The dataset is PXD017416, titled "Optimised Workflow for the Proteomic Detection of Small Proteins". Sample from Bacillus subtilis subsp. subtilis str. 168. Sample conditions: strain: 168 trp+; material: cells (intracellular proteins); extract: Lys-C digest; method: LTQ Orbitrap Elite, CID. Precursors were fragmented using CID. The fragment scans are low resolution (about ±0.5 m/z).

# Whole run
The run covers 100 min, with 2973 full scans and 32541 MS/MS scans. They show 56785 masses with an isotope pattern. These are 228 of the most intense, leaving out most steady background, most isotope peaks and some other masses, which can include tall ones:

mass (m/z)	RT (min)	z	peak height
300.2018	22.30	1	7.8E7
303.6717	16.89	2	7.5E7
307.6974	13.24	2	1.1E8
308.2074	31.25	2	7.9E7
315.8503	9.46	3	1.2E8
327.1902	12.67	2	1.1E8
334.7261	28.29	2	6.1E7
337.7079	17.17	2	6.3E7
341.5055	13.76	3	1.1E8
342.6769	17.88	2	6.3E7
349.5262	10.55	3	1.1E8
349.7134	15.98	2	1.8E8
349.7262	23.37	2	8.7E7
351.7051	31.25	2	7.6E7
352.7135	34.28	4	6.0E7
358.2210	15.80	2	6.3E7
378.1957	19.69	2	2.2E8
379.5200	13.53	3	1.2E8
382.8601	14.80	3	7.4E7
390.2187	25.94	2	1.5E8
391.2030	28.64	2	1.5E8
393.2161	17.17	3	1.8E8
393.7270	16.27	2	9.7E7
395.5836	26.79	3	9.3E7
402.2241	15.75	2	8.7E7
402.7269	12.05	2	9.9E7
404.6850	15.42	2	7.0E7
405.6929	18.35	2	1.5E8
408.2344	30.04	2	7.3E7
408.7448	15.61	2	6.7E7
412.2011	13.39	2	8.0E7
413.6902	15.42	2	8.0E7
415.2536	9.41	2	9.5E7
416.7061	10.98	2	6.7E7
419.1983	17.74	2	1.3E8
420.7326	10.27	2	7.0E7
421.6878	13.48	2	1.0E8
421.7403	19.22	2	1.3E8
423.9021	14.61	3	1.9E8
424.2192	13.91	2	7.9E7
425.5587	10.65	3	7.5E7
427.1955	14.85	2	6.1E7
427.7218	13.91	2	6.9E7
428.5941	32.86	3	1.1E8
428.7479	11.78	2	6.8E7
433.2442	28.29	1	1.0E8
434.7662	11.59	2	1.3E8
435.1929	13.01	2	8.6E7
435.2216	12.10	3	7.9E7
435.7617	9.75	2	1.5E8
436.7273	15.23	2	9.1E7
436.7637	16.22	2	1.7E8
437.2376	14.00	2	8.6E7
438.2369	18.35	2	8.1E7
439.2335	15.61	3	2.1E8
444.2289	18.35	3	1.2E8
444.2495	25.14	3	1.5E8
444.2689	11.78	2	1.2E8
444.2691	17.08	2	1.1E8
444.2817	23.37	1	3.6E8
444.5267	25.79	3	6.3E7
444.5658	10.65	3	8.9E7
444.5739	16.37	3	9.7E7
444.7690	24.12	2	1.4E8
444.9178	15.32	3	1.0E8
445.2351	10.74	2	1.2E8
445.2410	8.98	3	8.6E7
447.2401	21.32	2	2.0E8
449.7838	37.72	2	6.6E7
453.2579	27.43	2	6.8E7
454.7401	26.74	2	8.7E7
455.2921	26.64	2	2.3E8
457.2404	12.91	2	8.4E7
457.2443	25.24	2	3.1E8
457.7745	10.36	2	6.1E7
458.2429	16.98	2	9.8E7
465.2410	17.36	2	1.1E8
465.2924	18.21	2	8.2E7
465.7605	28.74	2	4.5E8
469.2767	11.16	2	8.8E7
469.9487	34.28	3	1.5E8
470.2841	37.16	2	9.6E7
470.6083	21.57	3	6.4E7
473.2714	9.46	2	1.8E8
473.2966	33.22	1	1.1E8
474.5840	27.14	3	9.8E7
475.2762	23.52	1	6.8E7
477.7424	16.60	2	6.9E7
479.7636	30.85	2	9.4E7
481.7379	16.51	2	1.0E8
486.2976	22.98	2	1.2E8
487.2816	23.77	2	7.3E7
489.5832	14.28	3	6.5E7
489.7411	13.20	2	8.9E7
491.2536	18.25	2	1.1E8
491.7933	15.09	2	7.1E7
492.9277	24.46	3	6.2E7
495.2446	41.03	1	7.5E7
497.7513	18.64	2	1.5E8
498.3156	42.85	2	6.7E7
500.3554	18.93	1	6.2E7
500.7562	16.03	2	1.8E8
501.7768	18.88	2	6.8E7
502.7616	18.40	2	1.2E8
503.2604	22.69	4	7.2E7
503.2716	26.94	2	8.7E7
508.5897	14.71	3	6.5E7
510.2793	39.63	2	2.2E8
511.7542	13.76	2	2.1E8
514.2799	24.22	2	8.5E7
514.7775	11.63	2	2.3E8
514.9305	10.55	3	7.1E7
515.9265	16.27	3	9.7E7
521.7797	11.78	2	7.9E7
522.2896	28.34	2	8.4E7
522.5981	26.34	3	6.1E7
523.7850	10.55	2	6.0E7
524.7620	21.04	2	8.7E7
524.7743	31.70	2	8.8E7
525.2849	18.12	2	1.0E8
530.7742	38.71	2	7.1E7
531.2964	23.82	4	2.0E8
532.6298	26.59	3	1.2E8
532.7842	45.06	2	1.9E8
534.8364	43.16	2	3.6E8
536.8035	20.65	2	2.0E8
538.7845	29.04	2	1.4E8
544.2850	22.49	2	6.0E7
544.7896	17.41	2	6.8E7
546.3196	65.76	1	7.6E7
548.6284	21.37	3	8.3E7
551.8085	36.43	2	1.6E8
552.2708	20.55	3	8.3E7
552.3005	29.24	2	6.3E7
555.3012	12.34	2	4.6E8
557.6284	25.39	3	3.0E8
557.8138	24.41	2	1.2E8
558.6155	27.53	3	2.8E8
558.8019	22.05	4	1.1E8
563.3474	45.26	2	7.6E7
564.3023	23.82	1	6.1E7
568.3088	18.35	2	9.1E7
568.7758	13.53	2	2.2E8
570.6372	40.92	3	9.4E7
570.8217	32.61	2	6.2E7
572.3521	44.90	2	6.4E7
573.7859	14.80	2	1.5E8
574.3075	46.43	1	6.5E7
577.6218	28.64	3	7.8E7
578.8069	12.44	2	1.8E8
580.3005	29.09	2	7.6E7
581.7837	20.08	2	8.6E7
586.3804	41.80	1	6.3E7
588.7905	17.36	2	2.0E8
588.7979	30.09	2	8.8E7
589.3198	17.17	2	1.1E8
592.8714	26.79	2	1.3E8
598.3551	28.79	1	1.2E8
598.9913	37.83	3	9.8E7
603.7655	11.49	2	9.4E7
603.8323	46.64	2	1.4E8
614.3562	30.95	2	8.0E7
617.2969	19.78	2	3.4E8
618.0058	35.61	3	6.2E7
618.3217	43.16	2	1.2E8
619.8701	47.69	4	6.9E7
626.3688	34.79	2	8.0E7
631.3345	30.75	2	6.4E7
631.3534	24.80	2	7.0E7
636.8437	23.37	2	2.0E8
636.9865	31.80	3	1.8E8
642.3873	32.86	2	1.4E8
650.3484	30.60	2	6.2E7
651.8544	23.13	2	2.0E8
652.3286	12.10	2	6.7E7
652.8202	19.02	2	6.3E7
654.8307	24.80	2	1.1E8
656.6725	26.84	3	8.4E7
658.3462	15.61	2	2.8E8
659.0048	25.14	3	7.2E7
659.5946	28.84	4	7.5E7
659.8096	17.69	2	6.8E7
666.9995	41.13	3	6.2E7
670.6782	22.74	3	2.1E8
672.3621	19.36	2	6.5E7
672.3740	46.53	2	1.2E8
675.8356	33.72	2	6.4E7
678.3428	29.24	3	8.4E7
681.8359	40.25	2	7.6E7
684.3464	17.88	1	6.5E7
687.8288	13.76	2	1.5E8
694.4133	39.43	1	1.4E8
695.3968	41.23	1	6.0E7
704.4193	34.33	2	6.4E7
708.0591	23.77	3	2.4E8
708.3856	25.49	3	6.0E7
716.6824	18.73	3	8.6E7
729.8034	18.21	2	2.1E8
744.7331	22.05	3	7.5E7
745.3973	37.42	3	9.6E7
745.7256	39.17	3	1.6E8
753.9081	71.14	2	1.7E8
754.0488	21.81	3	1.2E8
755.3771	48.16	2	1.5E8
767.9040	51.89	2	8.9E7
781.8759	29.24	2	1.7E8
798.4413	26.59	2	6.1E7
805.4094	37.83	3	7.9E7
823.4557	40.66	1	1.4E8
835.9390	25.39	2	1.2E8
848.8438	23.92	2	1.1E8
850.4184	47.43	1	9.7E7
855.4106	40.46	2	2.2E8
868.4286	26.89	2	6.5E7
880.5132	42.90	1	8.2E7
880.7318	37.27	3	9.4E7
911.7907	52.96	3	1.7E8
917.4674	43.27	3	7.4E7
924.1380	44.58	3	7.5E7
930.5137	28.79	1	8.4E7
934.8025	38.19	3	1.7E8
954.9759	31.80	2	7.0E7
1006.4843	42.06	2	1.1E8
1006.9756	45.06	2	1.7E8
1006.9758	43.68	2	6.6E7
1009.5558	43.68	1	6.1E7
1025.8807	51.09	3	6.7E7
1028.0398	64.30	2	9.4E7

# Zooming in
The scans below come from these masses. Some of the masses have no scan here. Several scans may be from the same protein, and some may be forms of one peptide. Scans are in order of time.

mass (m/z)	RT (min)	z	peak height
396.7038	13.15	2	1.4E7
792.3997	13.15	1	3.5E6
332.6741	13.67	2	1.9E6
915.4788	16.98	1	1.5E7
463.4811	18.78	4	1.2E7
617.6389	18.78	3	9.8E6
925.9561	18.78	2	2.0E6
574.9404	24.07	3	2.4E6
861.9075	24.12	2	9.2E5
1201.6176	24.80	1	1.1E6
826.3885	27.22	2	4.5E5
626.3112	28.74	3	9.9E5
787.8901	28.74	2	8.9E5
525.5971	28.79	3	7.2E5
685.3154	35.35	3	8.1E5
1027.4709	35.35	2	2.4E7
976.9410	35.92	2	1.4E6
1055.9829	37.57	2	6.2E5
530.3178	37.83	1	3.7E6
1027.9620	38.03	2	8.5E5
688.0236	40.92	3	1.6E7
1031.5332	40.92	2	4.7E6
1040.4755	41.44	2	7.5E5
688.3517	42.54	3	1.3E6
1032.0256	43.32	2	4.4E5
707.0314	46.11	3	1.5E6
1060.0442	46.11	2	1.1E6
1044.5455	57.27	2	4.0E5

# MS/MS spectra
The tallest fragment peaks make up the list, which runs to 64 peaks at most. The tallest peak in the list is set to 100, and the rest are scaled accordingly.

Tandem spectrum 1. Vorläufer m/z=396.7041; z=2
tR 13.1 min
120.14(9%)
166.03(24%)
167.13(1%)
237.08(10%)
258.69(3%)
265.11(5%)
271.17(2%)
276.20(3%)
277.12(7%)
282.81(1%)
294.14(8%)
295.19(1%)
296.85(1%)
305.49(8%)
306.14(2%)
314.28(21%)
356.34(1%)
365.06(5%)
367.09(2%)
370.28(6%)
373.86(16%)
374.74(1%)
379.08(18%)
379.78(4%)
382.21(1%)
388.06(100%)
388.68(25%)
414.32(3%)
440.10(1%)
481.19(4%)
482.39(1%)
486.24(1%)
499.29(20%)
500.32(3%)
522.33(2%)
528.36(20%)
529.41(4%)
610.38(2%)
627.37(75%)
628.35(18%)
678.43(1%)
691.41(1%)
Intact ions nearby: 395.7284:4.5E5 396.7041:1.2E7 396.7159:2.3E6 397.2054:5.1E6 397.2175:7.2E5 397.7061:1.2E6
Putative IDs:
#1 GGRVEQF - high, 98%
Ion assignments: 120.14 = F immonium, 166.03 = y1, 271.17 = b3, 276.20 = y2-H2O, 277.12 = y2-NH3, 294.14 = y2, 314.28 = b6++, 370.28 = b4, 388.06 = parent-H2O++, 388.68 = parent-NH3++, 481.19 = b5-H2O, 482.39 = b5-H2O 13C, 499.29 = b5, 500.32 = b5 13C, 627.37 = b6, 628.35 = b6 13C

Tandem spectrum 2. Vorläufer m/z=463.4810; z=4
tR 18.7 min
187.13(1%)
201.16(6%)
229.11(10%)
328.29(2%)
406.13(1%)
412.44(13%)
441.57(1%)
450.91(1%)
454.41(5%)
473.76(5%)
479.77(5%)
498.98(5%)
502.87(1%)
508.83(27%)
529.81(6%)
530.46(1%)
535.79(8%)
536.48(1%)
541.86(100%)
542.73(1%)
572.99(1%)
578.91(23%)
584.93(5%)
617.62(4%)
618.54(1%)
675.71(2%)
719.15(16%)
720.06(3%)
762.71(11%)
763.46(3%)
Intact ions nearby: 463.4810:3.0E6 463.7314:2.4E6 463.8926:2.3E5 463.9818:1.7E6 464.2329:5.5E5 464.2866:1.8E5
Putative IDs:
#1 VEVSSDTHPFYTGRQK - fairly high, 90%
Ion assignments: 201.16 = a2, 229.11 = b2, 412.44 = y10+++, 479.77 = y12+++, 498.98 = y8++, 508.83 = y13+++, 541.86 = y14+++, 578.91 = y15-H2O+++, 584.93 = y15+++, 675.71 = y11++, 719.15 = y12++, 762.71 = y13++

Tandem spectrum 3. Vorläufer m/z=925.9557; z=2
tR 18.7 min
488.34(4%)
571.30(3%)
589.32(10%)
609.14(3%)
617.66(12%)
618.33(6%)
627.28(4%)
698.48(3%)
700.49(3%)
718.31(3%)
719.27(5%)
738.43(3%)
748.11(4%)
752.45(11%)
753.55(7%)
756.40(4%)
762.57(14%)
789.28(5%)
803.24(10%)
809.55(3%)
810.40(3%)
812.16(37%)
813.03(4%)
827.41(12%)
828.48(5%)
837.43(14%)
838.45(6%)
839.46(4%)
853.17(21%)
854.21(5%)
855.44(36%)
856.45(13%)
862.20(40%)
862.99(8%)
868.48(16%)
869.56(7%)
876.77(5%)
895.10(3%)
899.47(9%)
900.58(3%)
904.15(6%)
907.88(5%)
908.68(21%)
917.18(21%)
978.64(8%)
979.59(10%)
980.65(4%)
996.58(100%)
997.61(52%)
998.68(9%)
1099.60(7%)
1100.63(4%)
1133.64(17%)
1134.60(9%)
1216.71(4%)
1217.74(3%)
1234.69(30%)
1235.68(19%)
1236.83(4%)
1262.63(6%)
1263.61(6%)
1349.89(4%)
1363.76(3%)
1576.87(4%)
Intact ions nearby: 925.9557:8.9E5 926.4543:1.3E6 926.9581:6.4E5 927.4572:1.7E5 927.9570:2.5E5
Putative IDs:
#1 VEVSSDTHPFYTGRQK - high, 99%
Ion assignments: 488.34 = y4, 571.30 = y5-H2O, 589.32 = y5 or a6, 700.49 = b7-H2O, 718.31 = b7, 752.45 = y6, 762.57 = y13++, 812.16 = y14++, 827.41 = a8, 837.43 = b8-H2O, 853.17 = b15++, 855.44 = b8, 856.45 = b8 13C, 899.47 = y7, 900.58 = y7 13C, 917.18 = parent-H2O++, 978.64 = y8-H2O, 979.59 = y8-NH3, 980.65 = y8-NH3 13C, 996.58 = y8, 997.61 = y8 13C, 1099.60 = b10, 1100.63 = b10 13C, 1133.64 = y9, 1134.60 = y9 13C, 1216.71 = y10-H2O, 1234.69 = y10, 1235.68 = y10 13C, 1262.63 = b11, 1263.61 = b11 13C, 1363.76 = b12, 1576.87 = b14

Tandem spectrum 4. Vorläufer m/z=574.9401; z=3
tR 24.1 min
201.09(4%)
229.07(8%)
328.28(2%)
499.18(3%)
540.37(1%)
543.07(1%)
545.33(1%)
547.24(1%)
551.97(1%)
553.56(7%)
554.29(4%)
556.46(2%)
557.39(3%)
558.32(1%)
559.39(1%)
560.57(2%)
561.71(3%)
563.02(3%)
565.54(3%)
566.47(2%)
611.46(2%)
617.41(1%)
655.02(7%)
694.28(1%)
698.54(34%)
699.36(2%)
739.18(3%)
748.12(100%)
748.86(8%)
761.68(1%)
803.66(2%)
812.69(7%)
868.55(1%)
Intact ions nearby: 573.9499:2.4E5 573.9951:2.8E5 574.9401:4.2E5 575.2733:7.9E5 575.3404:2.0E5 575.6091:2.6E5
Compared with scan 2, the neutral mass is about 128.10 Da lighter. The peaks in common include that scan's b2. Moved by the same mass, divided by the ion's charge: that scan's y11++ to 611.46 (y10++ here), y12++ to 655.02 (y11++ here), y13++ to 698.54 (y12++ here), y14+++ to 499.18 (y13+++ here).
Putative IDs:
#1 VEVSSDTHPFYTGRQ - high, 99%
Ion assignments: 201.09 = a2, 229.07 = b2, 499.18 = y13+++, 611.46 = y10++, 655.02 = y11++, 698.54 = y12++, 748.12 = y13++, 812.69 = y14++, 868.55 = y7

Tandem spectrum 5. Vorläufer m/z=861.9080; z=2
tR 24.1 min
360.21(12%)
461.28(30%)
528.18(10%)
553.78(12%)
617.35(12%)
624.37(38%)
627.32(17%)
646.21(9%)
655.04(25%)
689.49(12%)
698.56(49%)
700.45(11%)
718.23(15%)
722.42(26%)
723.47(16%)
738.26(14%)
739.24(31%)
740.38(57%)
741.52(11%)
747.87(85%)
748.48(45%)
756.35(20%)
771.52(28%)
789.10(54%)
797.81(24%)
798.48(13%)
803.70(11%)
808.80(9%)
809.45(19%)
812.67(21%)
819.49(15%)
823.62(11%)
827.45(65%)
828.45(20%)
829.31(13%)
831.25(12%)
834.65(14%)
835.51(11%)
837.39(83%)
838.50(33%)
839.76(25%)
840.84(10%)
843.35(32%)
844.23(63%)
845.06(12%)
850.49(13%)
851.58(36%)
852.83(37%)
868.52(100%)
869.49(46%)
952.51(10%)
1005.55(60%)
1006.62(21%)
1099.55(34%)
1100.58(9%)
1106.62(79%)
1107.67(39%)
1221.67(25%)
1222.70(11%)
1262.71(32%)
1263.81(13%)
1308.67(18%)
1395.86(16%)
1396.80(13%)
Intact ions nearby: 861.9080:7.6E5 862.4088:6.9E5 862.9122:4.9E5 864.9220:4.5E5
The same neutral mass as scan 4, in a different charge state and at about the same time. Recurring here: that scan's y7, y11++, y12++, y13++ and y14++.
Putative IDs:
#1 VEVSSDTHPFYTGRQ - high, 99%
Ion assignments: 360.21 = y3, 461.28 = y4, 553.78 = y9++, 617.35 = b6, 624.37 = y5, 655.04 = y11++, 698.56 = y12++, 700.45 = b7-H2O, 747.87 = y13++, 771.52 = y6, 789.10 = b14++, 812.67 = y14++, 850.49 = y7-H2O, 852.83 = parent-H2O++, 868.52 = y7, 869.49 = y7 13C, 952.51 = b9, 1005.55 = y8, 1006.62 = y8 13C, 1099.55 = b10, 1100.58 = b10 13C, 1106.62 = y9, 1107.67 = y9 13C, 1221.67 = y10, 1222.70 = y10 13C, 1262.71 = b11, 1263.81 = b11 13C, 1308.67 = y11

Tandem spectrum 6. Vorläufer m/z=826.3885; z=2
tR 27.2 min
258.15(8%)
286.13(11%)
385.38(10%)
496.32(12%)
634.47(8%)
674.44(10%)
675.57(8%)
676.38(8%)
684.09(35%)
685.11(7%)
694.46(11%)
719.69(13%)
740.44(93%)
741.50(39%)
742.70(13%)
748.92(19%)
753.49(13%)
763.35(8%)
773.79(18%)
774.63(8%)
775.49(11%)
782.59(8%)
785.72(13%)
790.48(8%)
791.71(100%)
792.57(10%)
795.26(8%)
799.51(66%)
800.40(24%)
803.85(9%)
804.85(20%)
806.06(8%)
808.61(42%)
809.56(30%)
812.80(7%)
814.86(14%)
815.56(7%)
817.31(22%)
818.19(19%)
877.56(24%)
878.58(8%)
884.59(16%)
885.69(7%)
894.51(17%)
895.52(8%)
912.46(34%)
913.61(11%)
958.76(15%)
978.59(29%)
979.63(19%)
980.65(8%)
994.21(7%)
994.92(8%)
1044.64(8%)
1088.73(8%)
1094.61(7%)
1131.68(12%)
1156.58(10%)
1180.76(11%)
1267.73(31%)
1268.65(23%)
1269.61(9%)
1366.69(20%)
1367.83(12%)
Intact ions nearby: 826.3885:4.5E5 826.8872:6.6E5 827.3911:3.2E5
Putative IDs:
#1 VE(cam)VSSDTHPFYTGR - very low, 35%
#2 (cam)-VEVSSDTHPFYTGR - very low, 35%
Ion assignments, assuming the first: 258.15 = a2, 286.13 = b2, 385.38 = b3, 496.32 = y4, 634.47 = y11++, 674.44 = b6, 684.09 = y12++, 740.44 = y6, 741.50 = y6 13C, 775.49 = b7, 817.31 = parent-H2O++, 877.56 = y7, 878.58 = y7 13C, 894.51 = b8-H2O, 895.52 = b8-H2O 13C, 912.46 = b8, 913.61 = b8 13C, 978.59 = y8, 979.63 = y8 13C, 1156.58 = b10, 1180.76 = y10, 1267.73 = y11, 1268.65 = y11 13C, 1366.69 = y12, 1367.83 = y12 13C

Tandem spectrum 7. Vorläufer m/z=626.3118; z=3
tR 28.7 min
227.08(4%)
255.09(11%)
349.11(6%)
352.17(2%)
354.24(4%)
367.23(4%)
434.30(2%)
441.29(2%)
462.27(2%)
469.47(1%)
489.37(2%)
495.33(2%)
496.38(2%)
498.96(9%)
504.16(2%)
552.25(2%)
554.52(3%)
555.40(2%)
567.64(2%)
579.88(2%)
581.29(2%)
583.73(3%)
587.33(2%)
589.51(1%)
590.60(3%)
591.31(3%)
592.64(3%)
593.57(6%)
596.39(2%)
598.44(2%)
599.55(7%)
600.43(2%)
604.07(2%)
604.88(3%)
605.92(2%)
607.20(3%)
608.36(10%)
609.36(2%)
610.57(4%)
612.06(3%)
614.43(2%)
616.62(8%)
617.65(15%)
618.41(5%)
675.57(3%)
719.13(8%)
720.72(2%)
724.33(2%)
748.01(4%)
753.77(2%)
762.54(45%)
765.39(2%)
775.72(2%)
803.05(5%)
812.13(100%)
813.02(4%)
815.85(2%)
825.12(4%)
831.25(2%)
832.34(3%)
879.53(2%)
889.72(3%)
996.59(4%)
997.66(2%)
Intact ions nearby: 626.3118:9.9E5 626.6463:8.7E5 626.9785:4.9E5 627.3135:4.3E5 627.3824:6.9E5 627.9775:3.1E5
Compared with scan 3, the neutral mass is about 26.02 Da heavier. Shared peaks include that scan's y8, y13++ and y14++.
Putative IDs:
#1 (+26)-VEVSSDTHPFYTGRQK - medium, 75%
Ion assignments: 227.08 = a2, 255.09 = b2, 354.24 = b3, 498.96 = y8++, 617.65 = y10++, 675.57 = y11++, 719.13 = y12++, 762.54 = y13++, 812.13 = y14++, 996.59 = y8, 997.66 = y8 13C

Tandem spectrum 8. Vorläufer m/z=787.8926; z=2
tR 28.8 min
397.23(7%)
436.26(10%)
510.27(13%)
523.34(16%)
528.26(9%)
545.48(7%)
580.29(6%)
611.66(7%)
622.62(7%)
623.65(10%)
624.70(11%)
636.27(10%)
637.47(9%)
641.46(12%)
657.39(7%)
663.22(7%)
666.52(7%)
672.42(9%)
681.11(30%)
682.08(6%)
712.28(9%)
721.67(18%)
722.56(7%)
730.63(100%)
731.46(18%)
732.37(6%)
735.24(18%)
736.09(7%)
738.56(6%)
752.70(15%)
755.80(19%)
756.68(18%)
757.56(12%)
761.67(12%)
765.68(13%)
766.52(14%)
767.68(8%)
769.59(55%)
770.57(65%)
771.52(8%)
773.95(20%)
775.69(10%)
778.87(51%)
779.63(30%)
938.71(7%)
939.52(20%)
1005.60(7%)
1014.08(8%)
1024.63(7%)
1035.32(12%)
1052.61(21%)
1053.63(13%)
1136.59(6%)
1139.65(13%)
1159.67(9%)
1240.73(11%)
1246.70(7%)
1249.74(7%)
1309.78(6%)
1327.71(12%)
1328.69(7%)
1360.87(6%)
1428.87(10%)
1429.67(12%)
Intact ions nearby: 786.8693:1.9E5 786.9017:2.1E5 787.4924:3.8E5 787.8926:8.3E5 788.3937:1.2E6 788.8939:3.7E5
Putative IDs:
#1 DVNSGYRFLSTSTK - high, 99%
Ion assignments: 436.26 = y4, 523.34 = y5, 580.29 = y10++, 636.27 = b6, 681.11 = y12++, 730.63 = y13++, 766.52 = y7-NH3, 767.68 = y7-NH3 13C, 778.87 = parent-H2O++, 939.52 = b8 or y8, 1024.63 = a9, 1052.61 = b9, 1053.63 = b9 13C, 1139.65 = b10, 1159.67 = y10, 1240.73 = b11, 1246.70 = y11, 1309.78 = b12-H2O, 1327.71 = b12, 1328.69 = b12 13C, 1360.87 = y12, 1428.87 = b13, 1429.67 = b13 13C

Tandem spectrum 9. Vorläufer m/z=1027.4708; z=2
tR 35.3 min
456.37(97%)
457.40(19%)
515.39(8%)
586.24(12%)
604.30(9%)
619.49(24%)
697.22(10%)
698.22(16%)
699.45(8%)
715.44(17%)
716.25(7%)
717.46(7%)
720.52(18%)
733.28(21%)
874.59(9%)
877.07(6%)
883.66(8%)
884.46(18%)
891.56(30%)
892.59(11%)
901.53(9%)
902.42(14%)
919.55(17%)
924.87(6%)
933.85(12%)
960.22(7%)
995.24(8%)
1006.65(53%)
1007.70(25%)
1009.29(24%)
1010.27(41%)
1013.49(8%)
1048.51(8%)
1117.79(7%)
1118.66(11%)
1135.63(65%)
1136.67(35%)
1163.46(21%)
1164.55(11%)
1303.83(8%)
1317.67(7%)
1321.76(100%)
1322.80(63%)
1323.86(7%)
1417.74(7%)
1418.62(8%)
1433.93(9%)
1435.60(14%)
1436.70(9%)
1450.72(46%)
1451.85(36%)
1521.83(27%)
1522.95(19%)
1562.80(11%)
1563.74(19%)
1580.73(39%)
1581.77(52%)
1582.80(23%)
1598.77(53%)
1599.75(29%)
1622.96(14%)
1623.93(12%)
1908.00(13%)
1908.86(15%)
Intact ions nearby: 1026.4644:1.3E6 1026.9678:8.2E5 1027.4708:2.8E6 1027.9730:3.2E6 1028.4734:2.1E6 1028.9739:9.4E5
Putative IDs:
#1 TSNETAEWEDGNTYPVIK - high, 99%
Ion assignments: 456.37 = y4, 457.40 = y4 13C, 515.39 = b5-H2O, 586.24 = b6-H2O, 604.30 = b6, 619.49 = y5, 715.44 = b7-H2O, 720.52 = y6, 733.28 = b7, 874.59 = y8-NH3, 891.56 = y8, 892.59 = y8 13C, 901.53 = b8-H2O, 902.42 = b8-NH3, 919.55 = b8, 1006.65 = y9, 1007.70 = y9 13C, 1048.51 = b9, 1117.79 = y10-H2O, 1118.66 = y10-NH3, 1135.63 = y10, 1136.67 = y10 13C, 1163.46 = b10, 1164.55 = b10 13C, 1317.67 = b12-NH3, 1321.76 = y11, 1322.80 = y11 13C, 1417.74 = b13-H2O, 1418.62 = b13-NH3, 1435.60 = b13, 1436.70 = b13 13C, 1450.72 = y12, 1451.85 = y12 13C, 1521.83 = y13, 1522.95 = y13 13C, 1580.73 = b14-H2O, 1598.77 = b14, 1599.75 = b14 13C, 1622.96 = y14, 1623.93 = y14 13C, 1908.00 = b17, 1908.86 = b17 13C

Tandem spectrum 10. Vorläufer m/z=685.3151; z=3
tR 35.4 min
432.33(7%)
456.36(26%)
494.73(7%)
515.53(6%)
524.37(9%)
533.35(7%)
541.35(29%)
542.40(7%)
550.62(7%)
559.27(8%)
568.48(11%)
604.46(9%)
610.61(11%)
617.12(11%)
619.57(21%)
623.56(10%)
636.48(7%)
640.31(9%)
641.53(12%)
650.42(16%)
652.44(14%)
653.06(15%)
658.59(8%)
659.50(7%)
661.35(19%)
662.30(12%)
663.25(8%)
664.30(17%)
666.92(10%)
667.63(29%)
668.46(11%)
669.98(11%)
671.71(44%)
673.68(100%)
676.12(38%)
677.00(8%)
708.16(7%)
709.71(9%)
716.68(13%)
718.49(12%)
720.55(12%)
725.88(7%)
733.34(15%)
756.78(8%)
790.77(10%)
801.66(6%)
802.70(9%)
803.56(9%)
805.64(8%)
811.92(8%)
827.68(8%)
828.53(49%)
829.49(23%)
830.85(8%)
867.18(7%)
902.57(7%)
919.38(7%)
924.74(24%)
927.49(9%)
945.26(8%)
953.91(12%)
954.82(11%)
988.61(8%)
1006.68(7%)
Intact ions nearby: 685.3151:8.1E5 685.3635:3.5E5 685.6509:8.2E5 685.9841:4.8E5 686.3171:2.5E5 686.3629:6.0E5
The same neutral mass as scan 9, in a different charge state and at about the same time. Recurring here: scan 9's b6, b7, b8, y4, y5, y6 and y9.
Putative IDs:
#1 TSNETAEWEDGNTYPVIK - high, 99%
Ion assignments: 432.33 = b4, 456.36 = y4, 533.35 = b5, 568.48 = y10++, 604.46 = b6, 619.57 = y5, 661.35 = y11++, 718.49 = b13++, 720.55 = y6, 725.88 = y12++, 733.34 = b7, 811.92 = y14++, 919.38 = b8, 988.61 = y9-H2O, 1006.68 = y9

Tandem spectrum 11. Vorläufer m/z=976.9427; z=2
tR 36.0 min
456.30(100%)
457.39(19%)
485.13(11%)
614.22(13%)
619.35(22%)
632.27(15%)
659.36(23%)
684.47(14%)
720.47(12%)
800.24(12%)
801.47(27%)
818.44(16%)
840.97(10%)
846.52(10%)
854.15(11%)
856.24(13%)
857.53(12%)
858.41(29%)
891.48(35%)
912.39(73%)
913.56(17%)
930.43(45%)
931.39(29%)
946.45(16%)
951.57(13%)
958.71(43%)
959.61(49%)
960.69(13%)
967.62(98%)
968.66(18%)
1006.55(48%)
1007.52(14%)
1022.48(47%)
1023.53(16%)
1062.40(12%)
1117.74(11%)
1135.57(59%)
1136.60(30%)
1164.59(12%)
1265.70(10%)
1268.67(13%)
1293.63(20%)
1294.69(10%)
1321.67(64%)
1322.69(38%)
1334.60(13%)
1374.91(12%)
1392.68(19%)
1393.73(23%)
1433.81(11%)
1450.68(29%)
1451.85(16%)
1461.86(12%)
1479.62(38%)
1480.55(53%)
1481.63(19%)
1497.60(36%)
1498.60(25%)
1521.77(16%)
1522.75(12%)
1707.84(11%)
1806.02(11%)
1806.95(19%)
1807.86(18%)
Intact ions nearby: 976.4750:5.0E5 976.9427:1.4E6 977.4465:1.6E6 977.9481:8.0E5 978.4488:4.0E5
Against scan 10, this peptide measures about 101.05 Da lighter. The peaks in common include that scan's y4, y5, y6 and y9. Shifted by that mass: scan 10's b7 to 632.27 (b6 here), b8 to 818.44 (b7 here).
Putative IDs:
#1 SNETAEWEDGNTYPVIK - high, 99%
Ion assignments: 456.30 = y4, 457.39 = y4 13C, 485.13 = b5-H2O, 614.22 = b6-H2O, 619.35 = y5, 632.27 = b6, 720.47 = y6, 800.24 = b7-H2O, 818.44 = b7, 891.48 = y8, 967.62 = parent-H2O++, 1006.55 = y9, 1007.52 = y9 13C, 1062.40 = b9, 1135.57 = y10, 1136.60 = y10 13C, 1321.67 = y11, 1322.69 = y11 13C, 1334.60 = b12, 1450.68 = y12, 1451.85 = y12 13C, 1479.62 = b13-H2O, 1480.55 = b13-NH3, 1481.63 = b13-NH3 13C, 1497.60 = b13, 1498.60 = b13 13C, 1521.77 = y13, 1522.75 = y13 13C

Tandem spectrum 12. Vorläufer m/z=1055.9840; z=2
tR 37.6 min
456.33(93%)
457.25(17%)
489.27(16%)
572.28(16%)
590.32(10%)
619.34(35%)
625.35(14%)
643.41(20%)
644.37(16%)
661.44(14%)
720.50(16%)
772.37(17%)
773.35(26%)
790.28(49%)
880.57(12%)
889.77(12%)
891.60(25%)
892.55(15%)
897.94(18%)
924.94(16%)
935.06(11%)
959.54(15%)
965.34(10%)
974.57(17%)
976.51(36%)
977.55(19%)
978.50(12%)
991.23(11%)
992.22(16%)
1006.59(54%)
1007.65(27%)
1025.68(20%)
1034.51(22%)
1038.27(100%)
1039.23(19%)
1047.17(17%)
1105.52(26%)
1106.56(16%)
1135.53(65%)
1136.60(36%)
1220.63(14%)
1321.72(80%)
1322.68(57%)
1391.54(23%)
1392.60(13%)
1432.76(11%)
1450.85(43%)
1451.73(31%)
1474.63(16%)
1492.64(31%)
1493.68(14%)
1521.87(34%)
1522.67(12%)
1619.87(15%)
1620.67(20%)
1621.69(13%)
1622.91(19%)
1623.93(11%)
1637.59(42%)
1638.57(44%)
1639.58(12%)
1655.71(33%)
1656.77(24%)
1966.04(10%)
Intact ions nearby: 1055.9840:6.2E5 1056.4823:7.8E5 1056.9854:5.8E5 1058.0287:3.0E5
Against scan 9, the neutral mass is about 57.03 Da heavier. Recurring here: scan 9's y6, y8, y9, y10, y11, y12, y13 and y14. Shifted by that mass: that scan's b6 to 661.44, b7 to 790.28, b8 to 976.51, b9 to 1105.52, b10 to 1220.63.
Putative IDs:
#1 (cam)-TSNETAEWEDGNTYPVIK - low, 55%
#2 TSNE(cam)TAEWEDGNTYPVIK - very low, 15%
Ion assignments, assuming the first: 456.33 = y4, 457.25 = y4 13C, 489.27 = b4, 572.28 = b5-H2O, 590.32 = b5, 619.34 = y5, 643.41 = b6-H2O, 661.44 = b6, 720.50 = y6, 772.37 = b7-H2O, 773.35 = b7-NH3, 790.28 = b7, 891.60 = y8, 892.55 = y8 13C, 959.54 = b8-NH3, 976.51 = b8, 977.55 = b8 13C, 1006.59 = y9, 1007.65 = y9 13C, 1047.17 = parent-H2O++, 1105.52 = b9, 1106.56 = b9 13C, 1135.53 = y10, 1136.60 = y10 13C, 1220.63 = b10, 1321.72 = y11, 1322.68 = y11 13C, 1391.54 = b12, 1392.60 = b12 13C, 1432.76 = y12-H2O, 1450.85 = y12, 1451.73 = y12 13C, 1474.63 = b13-H2O, 1492.64 = b13, 1493.68 = b13 13C, 1521.87 = y13, 1522.67 = y13 13C, 1622.91 = y14, 1623.93 = y14 13C, 1637.59 = b14-H2O, 1638.57 = b14-H2O 13C, 1655.71 = b14, 1656.77 = b14 13C

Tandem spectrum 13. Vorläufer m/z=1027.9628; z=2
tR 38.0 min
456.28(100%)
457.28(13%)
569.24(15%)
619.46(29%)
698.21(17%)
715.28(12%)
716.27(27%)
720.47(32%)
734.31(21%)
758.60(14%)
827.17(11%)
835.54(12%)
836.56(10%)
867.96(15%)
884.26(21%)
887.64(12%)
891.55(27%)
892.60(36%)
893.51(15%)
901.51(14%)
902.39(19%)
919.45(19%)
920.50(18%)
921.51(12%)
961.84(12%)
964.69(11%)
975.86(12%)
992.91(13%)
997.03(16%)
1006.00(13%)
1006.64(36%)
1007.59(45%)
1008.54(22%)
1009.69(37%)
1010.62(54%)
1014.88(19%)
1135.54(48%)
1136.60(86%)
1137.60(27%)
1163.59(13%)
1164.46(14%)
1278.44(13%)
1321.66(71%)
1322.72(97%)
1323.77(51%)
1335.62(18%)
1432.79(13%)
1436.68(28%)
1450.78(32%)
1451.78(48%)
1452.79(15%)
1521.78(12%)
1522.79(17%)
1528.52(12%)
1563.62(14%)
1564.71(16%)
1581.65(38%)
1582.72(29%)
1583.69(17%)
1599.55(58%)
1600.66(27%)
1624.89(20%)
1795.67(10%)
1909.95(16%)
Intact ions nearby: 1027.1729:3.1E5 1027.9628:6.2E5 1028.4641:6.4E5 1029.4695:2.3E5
Relative to scan 9, the neutral mass is about 0.98 Da heavier. Shared peaks include that scan's b8, b10, y4, y5 and y6.
Putative IDs:
#1 TSNETAEWEDGN(deam)TYPVIK - medium, 80%
#2 TSN(deam)ETAEWEDGNTYPVIK - very low, 15%
Ion assignments, assuming the first: 456.28 = y4, 457.28 = y4 13C, 619.46 = y5, 715.28 = b7-H2O, 716.27 = b7-NH3, 720.47 = y6, 835.54 = y7, 867.96 = y15-H2O++, 891.55 = a8, 892.60 = y8, 893.51 = y8 13C, 901.51 = b8-H2O, 902.39 = b8-NH3, 919.45 = b8, 1007.59 = y9, 1008.54 = y9 13C, 1136.60 = y10, 1137.60 = y10 13C, 1163.59 = b10, 1322.72 = y11, 1323.77 = y11 13C, 1335.62 = b12, 1436.68 = b13, 1451.78 = y12, 1452.79 = y12 13C, 1522.79 = y13, 1581.65 = b14-H2O, 1582.72 = b14-H2O 13C, 1599.55 = b14, 1600.66 = b14 13C, 1795.67 = b16

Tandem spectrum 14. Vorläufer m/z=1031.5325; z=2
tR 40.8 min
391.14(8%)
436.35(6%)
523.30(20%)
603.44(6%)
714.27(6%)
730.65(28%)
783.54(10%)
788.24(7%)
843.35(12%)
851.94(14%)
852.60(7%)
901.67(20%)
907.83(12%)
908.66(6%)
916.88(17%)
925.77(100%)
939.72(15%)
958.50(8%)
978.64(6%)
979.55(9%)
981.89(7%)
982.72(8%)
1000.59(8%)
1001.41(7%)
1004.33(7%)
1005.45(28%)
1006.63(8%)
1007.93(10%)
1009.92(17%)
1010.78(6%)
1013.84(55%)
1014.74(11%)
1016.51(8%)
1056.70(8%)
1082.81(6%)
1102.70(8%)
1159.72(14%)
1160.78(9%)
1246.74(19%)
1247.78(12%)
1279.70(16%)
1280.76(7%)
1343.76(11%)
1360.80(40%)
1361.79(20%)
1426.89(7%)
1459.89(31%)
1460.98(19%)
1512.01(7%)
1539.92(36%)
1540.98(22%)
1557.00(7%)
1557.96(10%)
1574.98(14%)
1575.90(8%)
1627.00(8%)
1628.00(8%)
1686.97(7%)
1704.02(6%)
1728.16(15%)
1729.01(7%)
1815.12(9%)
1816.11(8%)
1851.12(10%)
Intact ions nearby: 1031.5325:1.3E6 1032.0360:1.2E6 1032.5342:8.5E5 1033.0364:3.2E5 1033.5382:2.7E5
Against scan 8, this peptide measures about 487.28 Da heavier. The peaks in common include that scan's y4, y5, y10, y11, y12 and y13++. Shifted by that mass: that scan's b9 to 1539.92 (b13 here), b10 to 1627.00 (b14 here), b12 to 1815.12 (b16 here).
Putative IDs:
#1 VIFQDVNSGYRFLSTSTK - high, 99%
Ion assignments: 436.35 = y4, 523.30 = y5, 603.44 = b5, 730.65 = y13++, 783.54 = y7, 788.24 = y14++, 851.94 = y15++, 925.77 = y16++, 939.72 = y8, 1102.70 = y9, 1159.72 = y10, 1160.78 = y10 13C, 1246.74 = y11, 1247.78 = y11 13C, 1279.70 = b11, 1280.76 = b11 13C, 1343.76 = y12-NH3, 1360.80 = y12, 1361.79 = y12 13C, 1426.89 = b12, 1459.89 = y13, 1460.98 = y13 13C, 1539.92 = b13, 1540.98 = b13 13C, 1557.00 = y14-H2O, 1557.96 = y14-NH3, 1574.98 = y14, 1575.90 = y14 13C, 1627.00 = b14, 1628.00 = b14 13C, 1815.12 = b16, 1816.11 = b16 13C

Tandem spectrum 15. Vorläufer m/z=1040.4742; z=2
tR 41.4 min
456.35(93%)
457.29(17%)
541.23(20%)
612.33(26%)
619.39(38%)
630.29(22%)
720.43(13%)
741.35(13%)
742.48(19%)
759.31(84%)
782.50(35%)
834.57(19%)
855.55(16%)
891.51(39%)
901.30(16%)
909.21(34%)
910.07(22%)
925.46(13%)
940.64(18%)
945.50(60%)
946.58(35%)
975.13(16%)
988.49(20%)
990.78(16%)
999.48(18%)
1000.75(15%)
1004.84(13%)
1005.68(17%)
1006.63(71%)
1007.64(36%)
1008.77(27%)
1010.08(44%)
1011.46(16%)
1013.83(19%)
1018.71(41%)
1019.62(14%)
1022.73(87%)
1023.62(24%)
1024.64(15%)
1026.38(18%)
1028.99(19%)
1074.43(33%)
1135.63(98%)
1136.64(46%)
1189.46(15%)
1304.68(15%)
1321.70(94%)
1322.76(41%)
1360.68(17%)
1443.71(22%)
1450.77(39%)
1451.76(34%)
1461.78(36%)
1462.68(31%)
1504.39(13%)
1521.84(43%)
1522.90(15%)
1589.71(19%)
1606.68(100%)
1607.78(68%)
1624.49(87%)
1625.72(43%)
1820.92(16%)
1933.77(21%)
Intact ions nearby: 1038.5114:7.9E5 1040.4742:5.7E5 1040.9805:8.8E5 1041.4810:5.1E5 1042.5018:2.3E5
Compared with scan 9, the neutral mass is about 26.01 Da heavier. Shared peaks include scan 9's y5, y6, y8, y9, y10, y11, y12 and y13. Shifted by that mass: scan 9's b6 to 630.29, b7 to 759.31, b8 to 945.50, b9 to 1074.43, b10 to 1189.46.
Putative IDs:
#1 (+26)-TSNETAEWEDGNTYPVIK - medium, 65%
Ion assignments: 456.35 = y4, 457.29 = y4 13C, 541.23 = b5-H2O, 612.33 = b6-H2O, 619.39 = y5, 630.29 = b6, 720.43 = y6, 741.35 = b7-H2O, 742.48 = b7-NH3, 759.31 = b7, 834.57 = y7, 891.51 = y8, 945.50 = b8, 946.58 = b8 13C, 988.49 = y9-H2O, 1006.63 = y9, 1007.64 = y9 13C, 1074.43 = b9, 1135.63 = y10, 1136.64 = y10 13C, 1189.46 = b10, 1304.68 = y11-NH3, 1321.70 = y11, 1322.76 = y11 13C, 1360.68 = b12, 1443.71 = b13-H2O, 1450.77 = y12, 1451.76 = y12 13C, 1461.78 = b13, 1462.68 = b13 13C, 1521.84 = y13, 1522.90 = y13 13C, 1606.68 = b14-H2O, 1607.78 = b14-H2O 13C, 1820.92 = b16, 1933.77 = b17

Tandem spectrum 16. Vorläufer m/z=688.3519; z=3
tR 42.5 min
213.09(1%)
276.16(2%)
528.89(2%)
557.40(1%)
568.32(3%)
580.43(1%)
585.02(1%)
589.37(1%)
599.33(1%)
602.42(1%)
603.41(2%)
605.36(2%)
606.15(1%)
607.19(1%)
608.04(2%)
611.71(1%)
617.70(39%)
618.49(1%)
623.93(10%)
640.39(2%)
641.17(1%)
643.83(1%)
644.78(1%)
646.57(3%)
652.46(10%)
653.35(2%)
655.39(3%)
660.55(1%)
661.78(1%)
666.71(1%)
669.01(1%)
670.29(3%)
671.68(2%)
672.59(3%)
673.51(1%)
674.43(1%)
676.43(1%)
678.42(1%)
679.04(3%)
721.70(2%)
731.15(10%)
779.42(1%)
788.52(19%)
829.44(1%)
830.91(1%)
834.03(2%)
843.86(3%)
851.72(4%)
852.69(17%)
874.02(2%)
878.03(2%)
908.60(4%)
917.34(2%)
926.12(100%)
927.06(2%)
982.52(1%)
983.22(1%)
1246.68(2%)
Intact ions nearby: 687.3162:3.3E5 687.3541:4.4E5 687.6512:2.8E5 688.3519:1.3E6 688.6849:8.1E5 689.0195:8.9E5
Compared with scan 14, the neutral mass is about 0.98 Da heavier. Shared peaks include that scan's b5, y14++ and y16++.
Putative IDs:
#1 VIFQDVN(deam)SGYRFLSTSTK - fairly high, 95%
Ion assignments: 603.41 = b5, 617.70 = y16+++, 623.93 = y11++, 655.39 = y17+++, 731.15 = y13++, 788.52 = y14++, 852.69 = y15++, 908.60 = b16++, 926.12 = y16++

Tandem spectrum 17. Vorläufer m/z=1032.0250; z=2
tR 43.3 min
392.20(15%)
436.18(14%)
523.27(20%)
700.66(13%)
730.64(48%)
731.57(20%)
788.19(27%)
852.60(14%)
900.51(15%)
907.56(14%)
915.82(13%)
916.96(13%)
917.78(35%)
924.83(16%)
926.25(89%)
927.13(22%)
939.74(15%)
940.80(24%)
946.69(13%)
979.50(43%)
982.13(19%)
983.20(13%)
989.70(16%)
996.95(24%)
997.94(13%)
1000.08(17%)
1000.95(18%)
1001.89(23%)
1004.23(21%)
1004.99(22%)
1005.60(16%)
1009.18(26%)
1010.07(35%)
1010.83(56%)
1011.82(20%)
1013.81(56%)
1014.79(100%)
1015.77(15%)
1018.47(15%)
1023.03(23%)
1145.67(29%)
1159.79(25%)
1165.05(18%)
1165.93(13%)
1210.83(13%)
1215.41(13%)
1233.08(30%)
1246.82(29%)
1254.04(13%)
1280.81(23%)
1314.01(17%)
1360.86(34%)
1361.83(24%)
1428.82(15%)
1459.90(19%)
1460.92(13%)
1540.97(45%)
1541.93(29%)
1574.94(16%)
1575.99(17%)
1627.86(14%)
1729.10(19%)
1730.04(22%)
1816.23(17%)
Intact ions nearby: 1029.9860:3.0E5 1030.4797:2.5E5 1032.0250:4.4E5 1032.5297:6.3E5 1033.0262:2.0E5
Same neutral mass as scan 16, at another charge. A modification may sit on another residue here, which would move the fragments between the two sites. Shared peaks include scan 16's y14++, y15++ and y16++.
Putative IDs:
#1 VIFQ(deam)DVNSGYRFLSTSTK - medium, 75%
#2 VIFQDVN(deam)SGYRFLSTSTK - very low, 20%
Ion assignments, assuming the first: 730.64 = y13++, 788.19 = y14++, 852.60 = y15++, 926.25 = y16++, 939.74 = y8, 1023.03 = parent-H2O++, 1159.79 = y10, 1246.82 = y11, 1280.81 = b11, 1360.86 = y12, 1361.83 = y12 13C, 1459.90 = y13, 1460.92 = y13 13C, 1540.97 = b13, 1541.93 = b13 13C, 1574.94 = y14, 1575.99 = y14 13C, 1627.86 = b14, 1729.10 = b15, 1730.04 = b15 13C

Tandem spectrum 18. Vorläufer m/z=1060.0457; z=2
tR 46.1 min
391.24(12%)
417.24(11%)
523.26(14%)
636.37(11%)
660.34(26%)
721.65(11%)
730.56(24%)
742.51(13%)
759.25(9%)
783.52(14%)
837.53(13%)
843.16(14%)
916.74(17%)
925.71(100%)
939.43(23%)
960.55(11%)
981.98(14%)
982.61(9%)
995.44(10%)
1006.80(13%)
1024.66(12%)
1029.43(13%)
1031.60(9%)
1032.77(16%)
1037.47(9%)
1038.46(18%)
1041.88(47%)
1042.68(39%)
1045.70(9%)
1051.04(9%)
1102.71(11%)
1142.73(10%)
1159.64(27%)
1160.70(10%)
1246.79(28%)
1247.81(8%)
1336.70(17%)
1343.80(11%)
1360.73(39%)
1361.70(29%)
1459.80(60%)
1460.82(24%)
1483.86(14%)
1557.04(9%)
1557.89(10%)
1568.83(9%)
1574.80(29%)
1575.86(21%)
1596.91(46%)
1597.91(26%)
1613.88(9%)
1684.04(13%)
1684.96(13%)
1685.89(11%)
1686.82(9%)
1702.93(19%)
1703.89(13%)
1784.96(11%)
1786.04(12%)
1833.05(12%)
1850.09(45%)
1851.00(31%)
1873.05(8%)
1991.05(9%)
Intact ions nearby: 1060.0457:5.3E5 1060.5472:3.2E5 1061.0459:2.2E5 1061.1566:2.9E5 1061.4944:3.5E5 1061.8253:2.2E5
Compared with scan 14, the neutral mass is about 57.03 Da heavier. Recurring here: that scan's y9, y10, y11, y12, y13, y13++, y14 and y16++. Shifted by that mass: that scan's b5 to 660.34, b11 to 1336.70, b12 to 1483.86, b13 to 1596.91.
Putative IDs:
#1 (cam)-VIFQDVNSGYRFLSTSTK - fairly high, 90%
Ion assignments: 417.24 = b3, 523.26 = y5, 636.37 = y6, 660.34 = b5, 730.56 = y13++, 742.51 = b6-NH3 or b12++, 783.52 = y7, 925.71 = y16++, 939.43 = y8, 960.55 = b8, 981.98 = y17++, 1051.04 = parent-H2O++, 1102.71 = y9, 1159.64 = y10, 1160.70 = y10 13C, 1246.79 = y11, 1247.81 = y11 13C, 1336.70 = b11, 1360.73 = y12, 1361.70 = y12 13C, 1459.80 = y13, 1460.82 = y13 13C, 1483.86 = b12, 1568.83 = a13, 1574.80 = y14, 1575.86 = y14 13C, 1596.91 = b13, 1597.91 = b13 13C, 1702.93 = y15, 1703.89 = y15 13C, 1784.96 = b15, 1786.04 = b15 13C, 1850.09 = y16, 1851.00 = y16 13C

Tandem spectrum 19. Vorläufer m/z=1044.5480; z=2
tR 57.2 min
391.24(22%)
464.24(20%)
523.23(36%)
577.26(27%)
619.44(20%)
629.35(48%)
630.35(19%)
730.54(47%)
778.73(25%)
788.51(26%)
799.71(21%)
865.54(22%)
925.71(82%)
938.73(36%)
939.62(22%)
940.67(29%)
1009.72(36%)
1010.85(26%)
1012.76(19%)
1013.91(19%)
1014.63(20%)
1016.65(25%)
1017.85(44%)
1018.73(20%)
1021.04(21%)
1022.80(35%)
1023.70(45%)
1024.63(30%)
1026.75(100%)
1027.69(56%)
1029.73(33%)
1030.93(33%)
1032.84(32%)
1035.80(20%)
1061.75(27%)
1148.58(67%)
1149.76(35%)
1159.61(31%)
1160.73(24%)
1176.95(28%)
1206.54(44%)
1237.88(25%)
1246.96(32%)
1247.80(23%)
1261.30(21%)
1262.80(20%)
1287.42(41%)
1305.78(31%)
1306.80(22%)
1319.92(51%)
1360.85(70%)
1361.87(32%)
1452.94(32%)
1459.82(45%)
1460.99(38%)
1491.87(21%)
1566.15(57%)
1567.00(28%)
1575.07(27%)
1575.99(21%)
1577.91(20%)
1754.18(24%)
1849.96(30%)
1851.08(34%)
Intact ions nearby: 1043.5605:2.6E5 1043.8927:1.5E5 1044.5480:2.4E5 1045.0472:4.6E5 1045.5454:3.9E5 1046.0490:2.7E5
Relative to scan 14, the neutral mass is about 26.03 Da heavier. The peaks in common include scan 14's y5, y10, y11, y12, y13, y13++, y14 and y16++. Moved by the same mass: scan 14's b5 to 629.35, b11 to 1305.78, b12 to 1452.94, b13 to 1566.15.
Putative IDs:
#1 (+26)-VIFQDVNSGYRFLSTSTK - fairly high, 85%
Ion assignments: 523.23 = y5, 619.44 = y6-NH3, 629.35 = b5, 630.35 = b5 13C, 730.54 = y13++, 925.71 = y16++, 1035.80 = parent-H2O++, 1159.61 = y10, 1160.73 = y10 13C, 1246.96 = y11, 1247.80 = y11 13C, 1305.78 = b11, 1306.80 = b11 13C, 1360.85 = y12, 1361.87 = y12 13C, 1452.94 = b12, 1459.82 = y13, 1460.99 = y13 13C, 1566.15 = b13, 1567.00 = b13 13C, 1575.07 = y14, 1575.99 = y14 13C, 1754.18 = b15, 1849.96 = y16, 1851.08 = y16 13C

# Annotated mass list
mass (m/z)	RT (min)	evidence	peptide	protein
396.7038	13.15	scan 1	GGRVEQF	rpmE2
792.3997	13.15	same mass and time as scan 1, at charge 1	GGRVEQF	rpmE2
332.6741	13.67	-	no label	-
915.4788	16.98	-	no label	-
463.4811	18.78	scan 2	VEVSSDTHPFYTGRQK	rpmE2
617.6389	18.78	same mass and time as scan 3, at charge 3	VEVSSDTHPFYTGRQK	rpmE2
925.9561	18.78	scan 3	VEVSSDTHPFYTGRQK	rpmE2
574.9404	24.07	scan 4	VEVSSDTHPFYTGRQ	rpmE2
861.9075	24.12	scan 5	VEVSSDTHPFYTGRQ	rpmE2
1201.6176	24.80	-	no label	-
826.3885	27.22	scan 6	VE(cam)VSSDTHPFYTGR (only a guess)	rpmE2, if the peptide is right
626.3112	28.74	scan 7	(+26)-VEVSSDTHPFYTGRQK (uncertain)	rpmE2, if the peptide is right
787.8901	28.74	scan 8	DVNSGYRFLSTSTK	rpmE2
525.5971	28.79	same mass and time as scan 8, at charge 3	DVNSGYRFLSTSTK	rpmE2
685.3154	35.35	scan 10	TSNETAEWEDGNTYPVIK	rpmE2
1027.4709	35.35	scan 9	TSNETAEWEDGNTYPVIK	rpmE2
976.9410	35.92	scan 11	SNETAEWEDGNTYPVIK	rpmE2
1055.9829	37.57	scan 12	(cam)-TSNETAEWEDGNTYPVIK (uncertain)	rpmE2, if the peptide is right
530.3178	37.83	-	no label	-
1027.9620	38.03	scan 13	TSNETAEWEDGN(deam)TYPVIK (site uncertain)	rpmE2
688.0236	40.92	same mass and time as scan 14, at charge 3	VIFQDVNSGYRFLSTSTK	rpmE2
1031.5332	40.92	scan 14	VIFQDVNSGYRFLSTSTK	rpmE2
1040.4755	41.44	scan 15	(+26)-TSNETAEWEDGNTYPVIK (uncertain)	rpmE2, if the peptide is right
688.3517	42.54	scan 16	VIFQDVN(deam)SGYRFLSTSTK	rpmE2
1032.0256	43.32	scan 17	VIFQ(deam)DVNSGYRFLSTSTK (site uncertain)	rpmE2
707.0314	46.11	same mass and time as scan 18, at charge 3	(cam)-VIFQDVNSGYRFLSTSTK	rpmE2
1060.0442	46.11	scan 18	(cam)-VIFQDVNSGYRFLSTSTK	rpmE2
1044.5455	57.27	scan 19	(+26)-VIFQDVNSGYRFLSTSTK	rpmE2

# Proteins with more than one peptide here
- Scans 1, 2, 3, 4, 5, 8, 9, 10, 11, 13, 14, 16, 17, 18 and 19: 7 peptides of Large ribosomal subunit protein bL31B (rpmE2, O34967). These scans cover residues 12-63 and 68-74 of its 82 residues. Scans 6, 7, 12 and 15 may belong here too.